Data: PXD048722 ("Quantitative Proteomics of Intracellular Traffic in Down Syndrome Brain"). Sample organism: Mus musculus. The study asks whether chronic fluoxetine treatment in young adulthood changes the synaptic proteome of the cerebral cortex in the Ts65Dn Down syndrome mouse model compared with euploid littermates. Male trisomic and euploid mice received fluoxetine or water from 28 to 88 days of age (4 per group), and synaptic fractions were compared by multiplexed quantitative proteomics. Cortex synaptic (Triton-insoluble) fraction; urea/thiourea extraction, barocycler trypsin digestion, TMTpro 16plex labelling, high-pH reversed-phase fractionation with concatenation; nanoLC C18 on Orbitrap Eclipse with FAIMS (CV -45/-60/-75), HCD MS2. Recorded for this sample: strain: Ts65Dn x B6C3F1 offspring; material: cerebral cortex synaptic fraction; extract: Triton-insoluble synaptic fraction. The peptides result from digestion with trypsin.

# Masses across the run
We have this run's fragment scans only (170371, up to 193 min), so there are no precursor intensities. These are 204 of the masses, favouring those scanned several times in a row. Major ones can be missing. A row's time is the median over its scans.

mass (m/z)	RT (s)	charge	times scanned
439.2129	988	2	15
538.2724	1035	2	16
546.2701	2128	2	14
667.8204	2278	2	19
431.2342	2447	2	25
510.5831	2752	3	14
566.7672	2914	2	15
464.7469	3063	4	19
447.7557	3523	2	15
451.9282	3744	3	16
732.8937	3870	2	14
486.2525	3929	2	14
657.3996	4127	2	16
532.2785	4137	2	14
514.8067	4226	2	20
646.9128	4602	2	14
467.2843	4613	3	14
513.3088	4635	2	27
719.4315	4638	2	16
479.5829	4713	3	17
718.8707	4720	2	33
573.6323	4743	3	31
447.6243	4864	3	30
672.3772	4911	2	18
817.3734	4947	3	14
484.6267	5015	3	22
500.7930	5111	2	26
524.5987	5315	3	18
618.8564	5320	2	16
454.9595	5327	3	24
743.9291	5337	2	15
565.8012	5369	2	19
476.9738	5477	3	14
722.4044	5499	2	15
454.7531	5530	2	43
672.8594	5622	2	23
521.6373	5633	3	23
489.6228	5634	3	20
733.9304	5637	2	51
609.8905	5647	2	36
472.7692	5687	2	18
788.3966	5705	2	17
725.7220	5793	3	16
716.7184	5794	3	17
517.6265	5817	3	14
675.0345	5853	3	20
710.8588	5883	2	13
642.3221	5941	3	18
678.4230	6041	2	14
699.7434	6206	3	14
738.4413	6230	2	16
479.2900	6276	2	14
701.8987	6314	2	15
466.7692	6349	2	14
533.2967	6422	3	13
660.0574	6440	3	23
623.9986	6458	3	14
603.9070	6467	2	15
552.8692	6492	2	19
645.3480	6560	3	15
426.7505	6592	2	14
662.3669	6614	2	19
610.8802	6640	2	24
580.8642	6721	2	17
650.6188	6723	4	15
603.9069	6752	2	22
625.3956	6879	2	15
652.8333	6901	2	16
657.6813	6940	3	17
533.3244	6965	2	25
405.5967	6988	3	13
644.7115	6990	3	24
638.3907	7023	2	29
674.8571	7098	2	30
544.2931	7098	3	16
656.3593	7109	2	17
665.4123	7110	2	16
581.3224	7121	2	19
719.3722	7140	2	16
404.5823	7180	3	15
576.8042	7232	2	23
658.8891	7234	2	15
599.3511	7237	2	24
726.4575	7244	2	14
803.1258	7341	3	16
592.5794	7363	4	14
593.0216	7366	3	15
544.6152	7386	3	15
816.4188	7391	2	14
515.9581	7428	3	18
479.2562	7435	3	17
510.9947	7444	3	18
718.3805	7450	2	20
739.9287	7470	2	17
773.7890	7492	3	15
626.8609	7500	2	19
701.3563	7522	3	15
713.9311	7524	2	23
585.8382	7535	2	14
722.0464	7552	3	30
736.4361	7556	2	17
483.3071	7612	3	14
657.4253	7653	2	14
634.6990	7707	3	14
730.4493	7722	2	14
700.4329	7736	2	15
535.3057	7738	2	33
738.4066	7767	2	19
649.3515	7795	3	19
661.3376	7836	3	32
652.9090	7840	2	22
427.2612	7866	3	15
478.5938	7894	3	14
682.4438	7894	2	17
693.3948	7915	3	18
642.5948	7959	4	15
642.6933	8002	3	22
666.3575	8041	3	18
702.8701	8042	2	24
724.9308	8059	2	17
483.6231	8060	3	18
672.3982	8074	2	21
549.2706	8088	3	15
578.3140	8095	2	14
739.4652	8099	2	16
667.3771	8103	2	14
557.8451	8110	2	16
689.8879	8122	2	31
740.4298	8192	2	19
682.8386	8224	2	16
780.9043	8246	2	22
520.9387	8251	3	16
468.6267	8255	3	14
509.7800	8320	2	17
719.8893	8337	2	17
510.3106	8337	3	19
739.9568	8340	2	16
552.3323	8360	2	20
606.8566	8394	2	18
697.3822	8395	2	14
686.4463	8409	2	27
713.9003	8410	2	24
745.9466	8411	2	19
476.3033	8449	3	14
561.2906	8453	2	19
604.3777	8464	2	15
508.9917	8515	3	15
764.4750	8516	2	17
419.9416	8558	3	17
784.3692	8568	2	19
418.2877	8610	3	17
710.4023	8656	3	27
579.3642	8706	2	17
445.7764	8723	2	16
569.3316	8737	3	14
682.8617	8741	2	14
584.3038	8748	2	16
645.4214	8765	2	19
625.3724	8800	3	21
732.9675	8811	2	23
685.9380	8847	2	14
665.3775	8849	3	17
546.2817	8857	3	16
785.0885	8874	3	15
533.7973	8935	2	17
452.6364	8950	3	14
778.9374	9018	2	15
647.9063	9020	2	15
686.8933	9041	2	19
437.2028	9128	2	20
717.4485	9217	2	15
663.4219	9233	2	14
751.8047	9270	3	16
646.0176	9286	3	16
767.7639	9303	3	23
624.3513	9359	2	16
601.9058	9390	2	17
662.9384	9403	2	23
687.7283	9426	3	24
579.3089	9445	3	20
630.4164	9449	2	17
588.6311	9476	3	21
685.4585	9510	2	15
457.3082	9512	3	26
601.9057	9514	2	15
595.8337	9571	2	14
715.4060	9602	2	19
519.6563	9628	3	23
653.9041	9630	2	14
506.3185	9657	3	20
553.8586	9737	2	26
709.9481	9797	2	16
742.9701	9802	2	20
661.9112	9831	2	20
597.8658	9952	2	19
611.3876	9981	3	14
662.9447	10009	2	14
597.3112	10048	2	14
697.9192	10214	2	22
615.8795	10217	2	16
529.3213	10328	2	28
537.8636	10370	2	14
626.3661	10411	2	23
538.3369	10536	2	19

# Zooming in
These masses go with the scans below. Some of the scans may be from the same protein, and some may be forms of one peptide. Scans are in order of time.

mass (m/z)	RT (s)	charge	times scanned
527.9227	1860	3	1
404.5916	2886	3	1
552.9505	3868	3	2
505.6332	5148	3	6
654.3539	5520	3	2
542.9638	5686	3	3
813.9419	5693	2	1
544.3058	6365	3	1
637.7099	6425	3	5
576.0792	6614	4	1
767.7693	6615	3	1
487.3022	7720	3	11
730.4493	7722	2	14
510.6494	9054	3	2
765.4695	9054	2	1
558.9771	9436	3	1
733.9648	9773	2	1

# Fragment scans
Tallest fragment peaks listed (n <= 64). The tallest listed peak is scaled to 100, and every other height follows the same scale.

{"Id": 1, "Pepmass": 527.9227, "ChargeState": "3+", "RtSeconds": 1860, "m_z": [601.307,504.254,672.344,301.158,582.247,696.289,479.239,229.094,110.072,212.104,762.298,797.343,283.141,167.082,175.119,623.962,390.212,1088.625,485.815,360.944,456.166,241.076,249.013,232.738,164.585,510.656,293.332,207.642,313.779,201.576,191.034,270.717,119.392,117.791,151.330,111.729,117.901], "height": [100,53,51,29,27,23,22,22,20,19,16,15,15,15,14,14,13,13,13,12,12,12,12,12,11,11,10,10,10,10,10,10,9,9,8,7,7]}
Labelled peaks:
- 175.12: y(1) +R
- 390.21: y(4) +AGS
- 504.25: y(5) +N
- 601.31: y(6) +P
- 301.16: y(6)(2+)
- 672.34: y(7) +A
- 229.09: b(2) +NN
- 479.24: b(4) +IH
- 582.25: b(5) +C
- 696.29: b(6) +N
- 797.34: b(7) +T
- 212.10: int(PN)
- 241.08: int(HC)
- 283.14: int(APN)
- 456.17: int(HCNT)
- 110.07: imm H
Plausible peptides:
  NNIHCNTIAPNAGSR (confident, 99%)

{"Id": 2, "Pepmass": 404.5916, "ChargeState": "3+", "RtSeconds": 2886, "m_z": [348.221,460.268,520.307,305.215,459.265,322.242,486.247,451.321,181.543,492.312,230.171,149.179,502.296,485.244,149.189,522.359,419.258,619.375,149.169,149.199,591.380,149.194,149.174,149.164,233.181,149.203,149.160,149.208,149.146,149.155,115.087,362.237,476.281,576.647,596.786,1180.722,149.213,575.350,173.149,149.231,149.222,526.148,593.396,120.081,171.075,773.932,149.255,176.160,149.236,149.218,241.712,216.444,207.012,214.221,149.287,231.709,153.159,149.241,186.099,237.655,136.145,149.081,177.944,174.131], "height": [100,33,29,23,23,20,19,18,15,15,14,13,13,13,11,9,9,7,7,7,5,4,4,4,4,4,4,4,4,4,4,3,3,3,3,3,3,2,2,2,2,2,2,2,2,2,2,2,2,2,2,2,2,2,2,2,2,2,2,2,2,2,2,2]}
Labelled peaks:
- 451.32: y(1) +K[TMTpro]
- 522.36: y(2) +A
- 593.40: y(3) +A
- 362.24: b(1) +[TMTpro]-G
- 419.26: b(2) +G
- 520.31: b(3) +T
- 619.38: b(4) +V
- 502.30: b(3)-H2O
- 492.31: a(3)
- 591.38: a(4)
- 305.22: whole tag
Plausible peptides:
  [TMTpro]-GGTVAAK[TMTpro] (confident, 98%)

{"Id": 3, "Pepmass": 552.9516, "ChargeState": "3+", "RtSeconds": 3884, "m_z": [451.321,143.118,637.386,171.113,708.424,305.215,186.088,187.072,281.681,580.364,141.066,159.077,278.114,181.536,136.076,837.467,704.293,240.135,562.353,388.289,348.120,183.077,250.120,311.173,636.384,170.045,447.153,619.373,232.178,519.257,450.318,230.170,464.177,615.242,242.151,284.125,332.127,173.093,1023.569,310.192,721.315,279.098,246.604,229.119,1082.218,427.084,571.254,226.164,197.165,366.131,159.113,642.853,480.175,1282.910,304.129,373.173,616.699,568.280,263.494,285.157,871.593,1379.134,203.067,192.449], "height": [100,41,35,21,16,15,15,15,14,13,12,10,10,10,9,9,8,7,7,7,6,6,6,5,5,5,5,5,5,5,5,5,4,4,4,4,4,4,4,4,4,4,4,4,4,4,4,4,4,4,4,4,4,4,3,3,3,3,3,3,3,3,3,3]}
Labelled peaks:
- 451.32: y(1) +K[TMTpro]
- 226.16: y(1)(2+)
- 580.36: y(2) +E
- 637.39: y(3) +G
- 708.42: y(4) +A
- 837.47: y(5) +E
- 1023.57: y(7) +SV
- 171.11: b(2) +AV
- 242.15: b(3) +A
- 519.26: b(5) +NY
- 721.32: b(7) +DS
- 562.35: y(2)-H2O
- 281.68: y(2)-H2O(2+)
- 619.37: y(3)-H2O
- 310.19: y(3)-H2O(2+)
- 704.29: b(7)-NH3
- 143.12: a(2)
- 159.08: int(GE-CO)
- 186.09: int(AN)
- 187.07: int(GE)
- 203.07: int(DS)
- 229.12: int(VE)
- 250.12: int(NY-CO)
- 278.11: int(NY)
- 279.10: int(YD)
- 285.16: int(VAN)
- 348.12: int(YDS-H2O)
- 366.13: int(YDS)
- 464.18: int(ANYD)
- 480.18: int(NYDS)
- 136.08: imm Y
- 305.22: whole tag
Plausible peptides:
  AVANYDSVEAGEK[TMTpro] (confident, 99%)

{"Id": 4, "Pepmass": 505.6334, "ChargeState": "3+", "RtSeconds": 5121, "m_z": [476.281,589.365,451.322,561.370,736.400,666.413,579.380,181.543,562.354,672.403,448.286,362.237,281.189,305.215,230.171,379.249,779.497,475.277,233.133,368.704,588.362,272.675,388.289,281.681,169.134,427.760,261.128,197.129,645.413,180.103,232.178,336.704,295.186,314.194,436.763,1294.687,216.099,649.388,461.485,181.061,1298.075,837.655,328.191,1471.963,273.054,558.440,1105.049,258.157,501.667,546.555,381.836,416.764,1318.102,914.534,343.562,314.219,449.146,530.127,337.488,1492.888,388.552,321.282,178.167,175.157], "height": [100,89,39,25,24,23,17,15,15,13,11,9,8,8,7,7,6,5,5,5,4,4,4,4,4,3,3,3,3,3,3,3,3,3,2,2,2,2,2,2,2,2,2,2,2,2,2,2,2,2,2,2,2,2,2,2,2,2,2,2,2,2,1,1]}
Labelled peaks:
- 451.32: y(1) +K[TMTpro]
- 579.38: y(2) +Q
- 666.41: y(3) +S
- 779.50: y(4) +L
- 362.24: b(1) +[TMTpro]-G
- 476.28: b(2) +N
- 589.37: b(3) +I
- 736.40: b(4) +M[Oxidation]
- 562.35: y(2)-NH3
- 281.68: y(2)-NH3(2+)
- 649.39: y(3)-NH3
- 672.40: b(4)-CH4SO
- 448.29: a(2)
- 561.37: a(3)
- 216.10: int(SQ)
- 233.13: int(IM[Oxidation]-CO)
- 261.13: int(IM[Oxidation])
- 305.22: whole tag
Plausible peptides:
  [TMTpro]-GNIM[Oxidation]LSQK[TMTpro] (confident, 99%)

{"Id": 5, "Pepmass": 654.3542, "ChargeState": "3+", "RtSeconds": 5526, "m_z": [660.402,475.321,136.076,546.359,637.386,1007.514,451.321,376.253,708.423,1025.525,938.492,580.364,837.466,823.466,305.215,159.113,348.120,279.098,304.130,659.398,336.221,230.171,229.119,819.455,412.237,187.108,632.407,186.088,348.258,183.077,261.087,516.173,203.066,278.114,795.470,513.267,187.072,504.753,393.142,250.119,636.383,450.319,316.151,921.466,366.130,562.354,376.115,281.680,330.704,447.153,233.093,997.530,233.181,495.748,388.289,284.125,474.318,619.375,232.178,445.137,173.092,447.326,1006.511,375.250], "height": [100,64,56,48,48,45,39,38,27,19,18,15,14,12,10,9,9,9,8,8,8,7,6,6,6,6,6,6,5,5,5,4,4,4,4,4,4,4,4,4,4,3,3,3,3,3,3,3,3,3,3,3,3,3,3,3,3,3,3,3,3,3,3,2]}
Compared with scan 3, the neutral mass is about 304.21 Da heavier. Shared peaks include that scan's y(1), y(2), y(3), y(4) and y(5). Shifted by that mass: that scan's b(2) to 475.32, b(3) to 546.36, b(5) to 823.47, b(7) to 1025.53.
Labelled peaks:
- 451.32: y(1) +K[TMTpro]
- 580.36: y(2) +E
- 637.39: y(3) +G
- 708.42: y(4) +A
- 837.47: y(5) +E
- 376.25: b(1) +[TMTpro]-A
- 475.32: b(2) +V
- 546.36: b(3) +A
- 660.40: b(4) +N
- 823.47: b(5) +Y
- 938.49: b(6) +D
- 1025.53: b(7) +S
- 562.35: y(2)-H2O
- 281.68: y(2)-H2O(2+)
- 619.38: y(3)-H2O
- 819.46: y(5)-H2O
- 921.47: b(6)-NH3
- 1007.51: b(7)-H2O
- 348.26: a(1)
- 447.33: a(2)
- 632.41: a(4)
- 795.47: a(5)
- 997.53: a(7)
- 159.11: int(SV-CO)
- 186.09: int(AN)
- 187.07: int(GE)
- 187.11: int(SV)
- 203.07: int(DS)
- 229.12: int(VE)
- 250.12: int(NY-CO)
- 278.11: int(NY)
- 279.10: int(YD)
- 316.15: int(SVE)
- 348.12: int(YDS-H2O)
- 366.13: int(YDS)
- 393.14: int(NYD)
- 136.08: imm Y
- 305.22: whole tag
Plausible peptides:
  [TMTpro]-AVANYDSVEAGEK[TMTpro] (confident, 99%)

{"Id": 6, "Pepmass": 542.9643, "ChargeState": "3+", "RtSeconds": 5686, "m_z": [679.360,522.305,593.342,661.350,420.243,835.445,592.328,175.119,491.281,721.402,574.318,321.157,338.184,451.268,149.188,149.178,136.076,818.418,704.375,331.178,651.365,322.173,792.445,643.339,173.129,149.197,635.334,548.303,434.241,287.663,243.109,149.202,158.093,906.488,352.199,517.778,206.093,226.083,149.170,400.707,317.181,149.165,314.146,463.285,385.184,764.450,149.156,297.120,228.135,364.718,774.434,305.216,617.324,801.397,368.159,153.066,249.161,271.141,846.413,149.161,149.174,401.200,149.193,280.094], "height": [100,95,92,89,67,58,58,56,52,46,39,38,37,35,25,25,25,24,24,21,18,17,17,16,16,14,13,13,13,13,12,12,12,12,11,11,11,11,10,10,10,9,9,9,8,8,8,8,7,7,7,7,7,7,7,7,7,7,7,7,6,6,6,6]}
Labelled peaks:
- 175.12: y(1) +R
- 338.18: y(2) +Y
- 451.27: y(3) +L
- 522.31: y(4) +A
- 593.34: y(5) +A
- 721.40: y(6) +Q
- 835.45: y(7) +N
- 420.24: b(1) +[TMTpro]-D
- 491.28: b(2) +A
- 592.33: b(3) +T
- 679.36: b(4) +S
- 792.45: b(5) +L
- 906.49: b(6) +N
- 158.09: y(1)-NH3
- 321.16: y(2)-NH3
- 434.24: y(3)-NH3
- 704.38: y(6)-NH3
- 818.42: y(7)-NH3
- 574.32: b(3)-H2O
- 661.35: b(4)-H2O
- 774.43: b(5)-H2O
- 463.29: a(2)
- 651.37: a(4)
- 764.45: a(5)
- 228.14: int(LN)
- 243.11: int(NQ)
- 271.14: int(QAA)
- 314.15: int(NQA)
- 385.18: int(NQAA)
- 136.08: imm Y
- 305.22: whole tag
Plausible peptides:
  [TMTpro]-DATSLNQAALYR (confident, 99%)

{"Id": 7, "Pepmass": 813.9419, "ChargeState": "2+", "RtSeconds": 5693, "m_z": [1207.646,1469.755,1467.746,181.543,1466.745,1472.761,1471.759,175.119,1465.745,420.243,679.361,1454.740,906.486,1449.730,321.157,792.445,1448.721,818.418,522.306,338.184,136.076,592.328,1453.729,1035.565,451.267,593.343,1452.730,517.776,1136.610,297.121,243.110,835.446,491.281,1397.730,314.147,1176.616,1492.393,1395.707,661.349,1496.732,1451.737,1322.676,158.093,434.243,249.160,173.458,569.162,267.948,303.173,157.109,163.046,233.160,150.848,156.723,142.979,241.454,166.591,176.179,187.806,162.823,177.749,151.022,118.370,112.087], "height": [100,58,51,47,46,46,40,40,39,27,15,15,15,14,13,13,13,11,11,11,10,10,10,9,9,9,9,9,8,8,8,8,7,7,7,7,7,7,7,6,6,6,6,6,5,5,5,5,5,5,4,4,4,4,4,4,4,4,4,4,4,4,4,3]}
The same neutral mass as scan 6, in a different charge state and at about the same time. Recurring here: that scan's b(5), b(6), y(1), y(2), y(3), y(4), y(5) and y(7).
Labelled peaks:
- 175.12: y(1) +R
- 338.18: y(2) +Y
- 451.27: y(3) +L
- 522.31: y(4) +A
- 593.34: y(5) +A
- 835.45: y(7) +NQ
- 1035.57: y(9) +SL
- 1136.61: y(10) +T
- 1207.65: y(11) +A
- 420.24: b(1) +[TMTpro]-D
- 491.28: b(2) +A
- 592.33: b(3) +T
- 679.36: b(4) +S
- 792.45: b(5) +L
- 906.49: b(6) +N
- 1176.62: b(9) +QAA
- 157.11: y(1)-H2O
- 158.09: y(1)-NH3
- 321.16: y(2)-NH3
- 434.24: y(3)-NH3
- 818.42: y(7)-NH3
- 661.35: b(4)-H2O
- 314.15: int(NQA)
- 112.09: imm R-NH3
- 136.08: imm Y
Plausible peptides:
  [TMTpro]-DATSLNQAALYR (confident, 99%)

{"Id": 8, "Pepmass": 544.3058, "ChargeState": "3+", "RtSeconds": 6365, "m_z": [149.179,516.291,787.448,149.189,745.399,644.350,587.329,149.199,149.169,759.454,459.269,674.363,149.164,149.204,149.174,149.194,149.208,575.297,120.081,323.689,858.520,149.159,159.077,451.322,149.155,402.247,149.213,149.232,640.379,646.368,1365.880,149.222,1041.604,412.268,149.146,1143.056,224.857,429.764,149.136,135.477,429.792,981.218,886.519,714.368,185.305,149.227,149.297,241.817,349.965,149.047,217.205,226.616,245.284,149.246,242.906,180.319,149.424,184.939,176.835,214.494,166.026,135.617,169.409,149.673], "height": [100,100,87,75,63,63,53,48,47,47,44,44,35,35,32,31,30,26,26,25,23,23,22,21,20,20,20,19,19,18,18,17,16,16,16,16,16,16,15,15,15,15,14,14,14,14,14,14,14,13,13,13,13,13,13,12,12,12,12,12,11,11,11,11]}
Labelled peaks:
- 402.25: y(4)
- 459.27: y(5) +G
- 516.29: y(6) +G
- 587.33: y(7) +A
- 644.35: y(8) +G
- 745.40: y(9) +T
- 575.30: b(5)
- 674.36: b(6) +V
- 787.45: b(7) +L
- 886.52: b(8) +V
- 646.37: a(6)
- 759.45: a(7)
- 858.52: a(8)
- 412.27: int(GRVV)
- 120.08: imm F
Plausible peptides:
  FDGRVVLVTGAGGGLGR (confident, 99%)

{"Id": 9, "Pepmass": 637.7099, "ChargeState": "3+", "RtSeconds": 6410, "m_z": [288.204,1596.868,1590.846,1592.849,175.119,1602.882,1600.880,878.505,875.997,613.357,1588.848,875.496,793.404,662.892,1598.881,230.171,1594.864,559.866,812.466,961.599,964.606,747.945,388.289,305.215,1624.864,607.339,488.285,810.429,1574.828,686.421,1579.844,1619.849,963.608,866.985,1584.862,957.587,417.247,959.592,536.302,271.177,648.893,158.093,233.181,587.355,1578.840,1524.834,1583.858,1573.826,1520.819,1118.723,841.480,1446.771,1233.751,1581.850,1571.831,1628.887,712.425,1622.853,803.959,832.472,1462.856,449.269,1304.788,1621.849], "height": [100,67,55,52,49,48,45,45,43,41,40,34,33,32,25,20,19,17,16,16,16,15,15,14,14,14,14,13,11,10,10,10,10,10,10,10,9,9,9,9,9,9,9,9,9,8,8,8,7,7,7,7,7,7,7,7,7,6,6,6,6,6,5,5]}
Labelled peaks:
- 175.12: y(1) +R
- 288.20: y(2) +I
- 417.25: y(3) +E
- 488.29: y(4) +A
- 587.36: y(5) +V
- 686.42: y(6) +V
- 1118.72: y(7) +K[TMTpro]
- 559.87: y(7)(2+)
- 1233.75: y(8) +D
- 1304.79: y(9) +A
- 1462.86: y(11) +SA
- 449.27: b(2) +[TMTpro]-GS
- 536.30: b(3) +S
- 607.34: b(4) +A
- 793.40: b(6) +AD
- 613.36: b(7)(2+) +K[TMTpro]
- 662.89: b(8)(2+) +V
- 712.43: b(9)(2+) +V
- 747.95: b(10)(2+) +A
- 812.47: b(11)(2+) +E
- 158.09: y(1)-NH3
- 271.18: y(2)-NH3
- 803.96: b(11)-NH3(2+)
- 305.22: whole tag
Plausible peptides:
  [TMTpro]-GSSAADK[TMTpro]VVAEIR (confident, 99%)

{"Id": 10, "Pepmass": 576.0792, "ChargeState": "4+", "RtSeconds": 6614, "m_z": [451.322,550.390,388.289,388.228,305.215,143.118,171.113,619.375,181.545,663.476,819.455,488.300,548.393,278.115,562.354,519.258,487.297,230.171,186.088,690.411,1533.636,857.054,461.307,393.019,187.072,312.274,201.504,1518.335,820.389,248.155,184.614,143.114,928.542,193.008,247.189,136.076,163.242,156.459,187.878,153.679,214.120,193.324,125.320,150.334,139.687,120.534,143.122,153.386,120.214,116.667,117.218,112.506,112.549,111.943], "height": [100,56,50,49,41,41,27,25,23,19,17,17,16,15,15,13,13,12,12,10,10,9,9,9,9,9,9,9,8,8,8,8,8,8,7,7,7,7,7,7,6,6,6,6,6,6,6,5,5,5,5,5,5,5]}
Relative to scan 3, this peptide measures about 644.45 Da heavier. Recurring here: that scan's b(2), b(5) and y(1). Shifted by that mass, divided by the ion's charge: scan 3's y(1)(2+) to 548.39 (y(4)(2+) here).
Labelled peaks:
- 451.32: y(1) +K[TMTpro]
- 550.39: y(2) +V
- 663.48: y(3) +L
- 548.39: y(4)(2+) +K[TMTpro]
- 171.11: b(2) +AV
- 519.26: b(5) +ANY
- 820.39: b(8) +DSV
- 143.12: a(2)
- 619.38: int(GEK[TMTpro])
- 690.41: int(AGEK[TMTpro])
- 136.08: imm Y
- 305.22: whole tag
Plausible peptides:
  AVANYDSVEAGEK[TMTpro]LVK[TMTpro] (fairly confident, 90%)

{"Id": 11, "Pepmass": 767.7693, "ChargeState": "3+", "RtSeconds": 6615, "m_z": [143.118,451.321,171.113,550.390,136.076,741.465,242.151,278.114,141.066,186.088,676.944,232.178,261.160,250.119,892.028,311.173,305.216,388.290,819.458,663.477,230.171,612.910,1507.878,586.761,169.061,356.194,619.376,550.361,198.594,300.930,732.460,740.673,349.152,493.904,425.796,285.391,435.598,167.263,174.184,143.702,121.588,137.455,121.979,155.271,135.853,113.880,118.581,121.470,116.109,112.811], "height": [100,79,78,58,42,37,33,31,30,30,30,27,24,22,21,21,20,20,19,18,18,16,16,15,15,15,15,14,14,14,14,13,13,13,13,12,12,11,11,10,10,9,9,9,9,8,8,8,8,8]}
Same neutral mass as scan 10, at another charge and at about the same time. Recurring here: scan 10's b(2), y(1), y(2) and y(3).
Labelled peaks:
- 451.32: y(1) +K[TMTpro]
- 550.39: y(2) +V
- 663.48: y(3) +L
- 612.91: y(5)(2+) +EK[TMTpro]
- 676.94: y(7)(2+) +AG
- 741.47: y(8)(2+) +E
- 892.03: y(11)(2+) +DSV
- 171.11: b(2) +AV
- 242.15: b(3) +A
- 356.19: b(4) +N
- 732.46: y(8)-H2O(2+)
- 143.12: a(2)
- 186.09: int(AN)
- 250.12: int(NY-CO)
- 278.11: int(NY)
- 349.15: int(ANY)
- 619.38: int(GEK[TMTpro])
- 136.08: imm Y
- 305.22: whole tag
Plausible peptides:
  AVANYDSVEAGEK[TMTpro]LVK[TMTpro] (confident, 99%)

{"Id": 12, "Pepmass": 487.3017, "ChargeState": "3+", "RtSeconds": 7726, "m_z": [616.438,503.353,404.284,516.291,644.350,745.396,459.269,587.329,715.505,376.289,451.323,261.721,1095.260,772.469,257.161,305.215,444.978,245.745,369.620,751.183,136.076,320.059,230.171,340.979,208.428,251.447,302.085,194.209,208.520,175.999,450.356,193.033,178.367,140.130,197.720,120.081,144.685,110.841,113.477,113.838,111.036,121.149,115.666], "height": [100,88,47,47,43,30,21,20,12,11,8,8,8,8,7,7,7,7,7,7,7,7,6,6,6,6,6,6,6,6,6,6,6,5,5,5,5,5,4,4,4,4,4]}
Against scan 8, the neutral mass is about 171.01 Da lighter. Recurring here: that scan's y(5), y(6), y(7), y(8) and y(9). Shifted by that mass: scan 8's b(5) to 404.28 (b(1) here), b(6) to 503.35 (b(2) here), b(7) to 616.44 (b(3) here), b(8) to 715.51 (b(4) here).
Labelled peaks:
- 459.27: y(5)
- 516.29: y(6) +G
- 587.33: y(7) +A
- 644.35: y(8) +G
- 745.40: y(9) +T
- 404.28: b(1) +[TMTpro]-V
- 503.35: b(2) +V
- 616.44: b(3) +L
- 715.51: b(4) +V
- 376.29: a(1)
- 305.22: whole tag
Plausible peptides:
  [TMTpro]-VVLVTGAGGGLGR (confident, 99%)

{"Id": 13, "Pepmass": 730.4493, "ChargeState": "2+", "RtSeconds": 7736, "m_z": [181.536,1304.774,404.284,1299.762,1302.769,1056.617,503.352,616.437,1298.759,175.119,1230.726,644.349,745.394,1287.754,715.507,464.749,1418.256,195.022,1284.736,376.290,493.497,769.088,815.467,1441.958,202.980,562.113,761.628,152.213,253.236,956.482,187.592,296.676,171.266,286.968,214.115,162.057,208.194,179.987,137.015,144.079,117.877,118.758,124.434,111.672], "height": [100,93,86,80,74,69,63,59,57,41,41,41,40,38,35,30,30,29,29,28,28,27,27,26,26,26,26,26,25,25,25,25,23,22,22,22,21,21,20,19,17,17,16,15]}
Same neutral mass as scan 12, in a different charge state and at about the same time. Recurring here: scan 12's b(1), b(2), b(3), b(4), y(8) and y(9).
Labelled peaks:
- 175.12: y(1) +R
- 644.35: y(8)
- 745.39: y(9) +T
- 1056.62: y(12) +VLV
- 404.28: b(1) +[TMTpro]-V
- 503.35: b(2) +V
- 616.44: b(3) +L
- 715.51: b(4) +V
- 376.29: a(1)
Plausible peptides:
  [TMTpro]-VVLVTGAGGGLGR (confident, 99%)

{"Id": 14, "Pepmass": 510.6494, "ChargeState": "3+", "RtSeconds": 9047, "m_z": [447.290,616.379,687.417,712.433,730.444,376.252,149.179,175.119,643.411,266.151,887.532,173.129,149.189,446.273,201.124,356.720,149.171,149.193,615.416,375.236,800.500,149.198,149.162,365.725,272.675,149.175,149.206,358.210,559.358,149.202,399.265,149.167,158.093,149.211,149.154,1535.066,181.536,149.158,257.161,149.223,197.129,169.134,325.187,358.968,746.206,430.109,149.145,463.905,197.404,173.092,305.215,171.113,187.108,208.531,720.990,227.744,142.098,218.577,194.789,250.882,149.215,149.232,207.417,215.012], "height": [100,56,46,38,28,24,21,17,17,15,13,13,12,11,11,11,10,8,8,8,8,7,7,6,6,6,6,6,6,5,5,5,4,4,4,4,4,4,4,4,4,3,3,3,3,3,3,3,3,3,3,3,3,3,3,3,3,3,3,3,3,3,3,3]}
Labelled peaks:
- 175.12: y(1) +R
- 375.24: y(3) +TV
- 446.27: y(4) +A
- 559.36: y(5) +L
- 616.38: y(6) +G
- 687.42: y(7) +A
- 800.50: y(8) +L
- 887.53: y(9) +S
- 376.25: b(1) +[TMTpro]-A
- 447.29: b(2) +A
- 643.41: b(4) +PV
- 730.44: b(5) +S
- 158.09: y(1)-NH3
- 257.16: y(2)-NH3
- 358.21: y(3)-NH3
- 712.43: b(5)-H2O
- 615.42: a(4)
- 169.13: int(PV-CO)
- 171.11: int(GL)
- 173.09: int(AT)
- 173.13: int(SL-CO)
- 187.11: int(VS)
- 197.13: int(PV)
- 201.12: int(SL)
- 305.22: whole tag
Plausible peptides:
  [TMTpro]-AAPVSLAGLATVR (confident, 99%)

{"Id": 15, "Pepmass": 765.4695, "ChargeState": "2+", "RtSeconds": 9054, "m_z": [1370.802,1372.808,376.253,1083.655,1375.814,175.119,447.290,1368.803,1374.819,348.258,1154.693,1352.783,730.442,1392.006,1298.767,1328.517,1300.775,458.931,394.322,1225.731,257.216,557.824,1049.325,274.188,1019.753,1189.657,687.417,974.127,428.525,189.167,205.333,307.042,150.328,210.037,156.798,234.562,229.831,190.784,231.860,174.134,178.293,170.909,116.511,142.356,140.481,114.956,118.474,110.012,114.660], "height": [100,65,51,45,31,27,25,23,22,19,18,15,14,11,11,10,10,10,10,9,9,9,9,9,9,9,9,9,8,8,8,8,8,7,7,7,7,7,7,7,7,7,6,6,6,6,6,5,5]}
The same neutral mass as scan 14, at another charge and at about the same time. Shared peaks include that scan's b(1), b(2), b(5), y(1) and y(7).
Labelled peaks:
- 175.12: y(1) +R
- 274.19: y(2) +V
- 687.42: y(7)
- 1083.66: y(11)
- 1154.69: y(12) +A
- 376.25: b(1) +[TMTpro]-A
- 447.29: b(2) +A
- 730.44: b(5) +PVS
- 348.26: a(1)
Plausible peptides:
  [TMTpro]-AAPVSLAGLATVR (confident, 99%)

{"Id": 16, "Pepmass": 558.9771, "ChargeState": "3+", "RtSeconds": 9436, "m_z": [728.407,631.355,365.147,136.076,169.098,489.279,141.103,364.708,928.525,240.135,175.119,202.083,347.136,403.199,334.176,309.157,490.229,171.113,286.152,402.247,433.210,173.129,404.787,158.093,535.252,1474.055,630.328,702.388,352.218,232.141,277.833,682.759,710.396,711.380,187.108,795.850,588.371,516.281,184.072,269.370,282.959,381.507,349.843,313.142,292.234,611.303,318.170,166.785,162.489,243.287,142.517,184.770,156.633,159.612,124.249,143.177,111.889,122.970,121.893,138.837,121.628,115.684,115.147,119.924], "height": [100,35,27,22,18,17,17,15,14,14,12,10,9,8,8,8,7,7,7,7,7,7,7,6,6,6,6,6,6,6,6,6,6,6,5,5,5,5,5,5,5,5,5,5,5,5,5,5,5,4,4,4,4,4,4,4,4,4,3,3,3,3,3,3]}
Labelled peaks:
- 175.12: y(1) +R
- 232.14: y(2) +G
- 402.25: y(4) +VA
- 489.28: y(5) +S
- 631.36: y(7) +AA
- 728.41: y(8) +P
- 364.71: y(8)(2+)
- 928.53: y(10) +SL
- 202.08: b(2) +NS
- 365.15: b(3) +Y
- 535.25: b(5) +LG
- 158.09: y(1)-NH3
- 286.15: y(3)-NH3
- 710.40: y(8)-H2O
- 711.38: y(8)-NH3
- 184.07: b(2)-H2O
- 347.14: b(3)-H2O
- 630.33: b(6)-H2O
- 141.10: int(PA-CO)
- 169.10: int(PA)
- 171.11: int(LG)
- 187.11: int(VS)
- 240.14: int(PAA)
- 334.18: int(YLG)
- 136.08: imm Y
Plausible peptides:
  NSYLGLVSLPAASVAGR (confident, 99%)

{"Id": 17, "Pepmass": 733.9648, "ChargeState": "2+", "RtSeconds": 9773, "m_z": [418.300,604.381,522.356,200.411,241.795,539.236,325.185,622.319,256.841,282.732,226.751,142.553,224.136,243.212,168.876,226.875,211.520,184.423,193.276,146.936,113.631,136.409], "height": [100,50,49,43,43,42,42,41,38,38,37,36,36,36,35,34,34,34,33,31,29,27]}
Labelled peaks: nothing assigned
Plausible peptides: no peptide assigned

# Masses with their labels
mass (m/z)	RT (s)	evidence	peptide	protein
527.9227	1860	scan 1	NNIHCNTIAPNAGSR	Hsd17b4
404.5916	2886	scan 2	[TMTpro]-GGTVAAK[TMTpro]	Hsd17b4
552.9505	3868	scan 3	AVANYDSVEAGEK[TMTpro]	Hsd17b4
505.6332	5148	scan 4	[TMTpro]-GNIM[Oxidation]LSQK[TMTpro]	Hsd17b4
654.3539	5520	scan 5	[TMTpro]-AVANYDSVEAGEK[TMTpro]	Hsd17b4
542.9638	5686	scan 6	[TMTpro]-DATSLNQAALYR	Hsd17b4
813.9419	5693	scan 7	[TMTpro]-DATSLNQAALYR	Hsd17b4
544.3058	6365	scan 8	FDGRVVLVTGAGGGLGR	Hsd17b4
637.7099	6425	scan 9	[TMTpro]-GSSAADK[TMTpro]VVAEIR	Hsd17b4
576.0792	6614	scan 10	AVANYDSVEAGEK[TMTpro]LVK[TMTpro]	Hsd17b4
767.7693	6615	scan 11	AVANYDSVEAGEK[TMTpro]LVK[TMTpro]	Hsd17b4
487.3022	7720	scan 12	[TMTpro]-VVLVTGAGGGLGR	Hsd17b4
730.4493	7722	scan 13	[TMTpro]-VVLVTGAGGGLGR	Hsd17b4
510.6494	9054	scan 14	[TMTpro]-AAPVSLAGLATVR	Dab2ip
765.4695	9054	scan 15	[TMTpro]-AAPVSLAGLATVR	Dab2ip
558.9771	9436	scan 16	NSYLGLVSLPAASVAGR	Dab2ip
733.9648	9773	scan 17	not assigned	-

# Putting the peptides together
- Scans 1, 2, 3, 4, 5, 6, 7, 8, 9, 10, 11, 12 and 13: 9 peptides of Peroxisomal multifunctional enzyme type 2 (Hsd17b4, P51660). These scans cover residues 7-23, 51-63, 69-84, 185-199, 494-505, 656-662 and 717-724 of its 735 residues.
- Scans 14, 15 and 16: 2 peptides of Disabled homolog 2-interacting protein (Dab2ip, Q3UHC7). These scans cover residues 288-304 and 789-801 of its 1189 residues.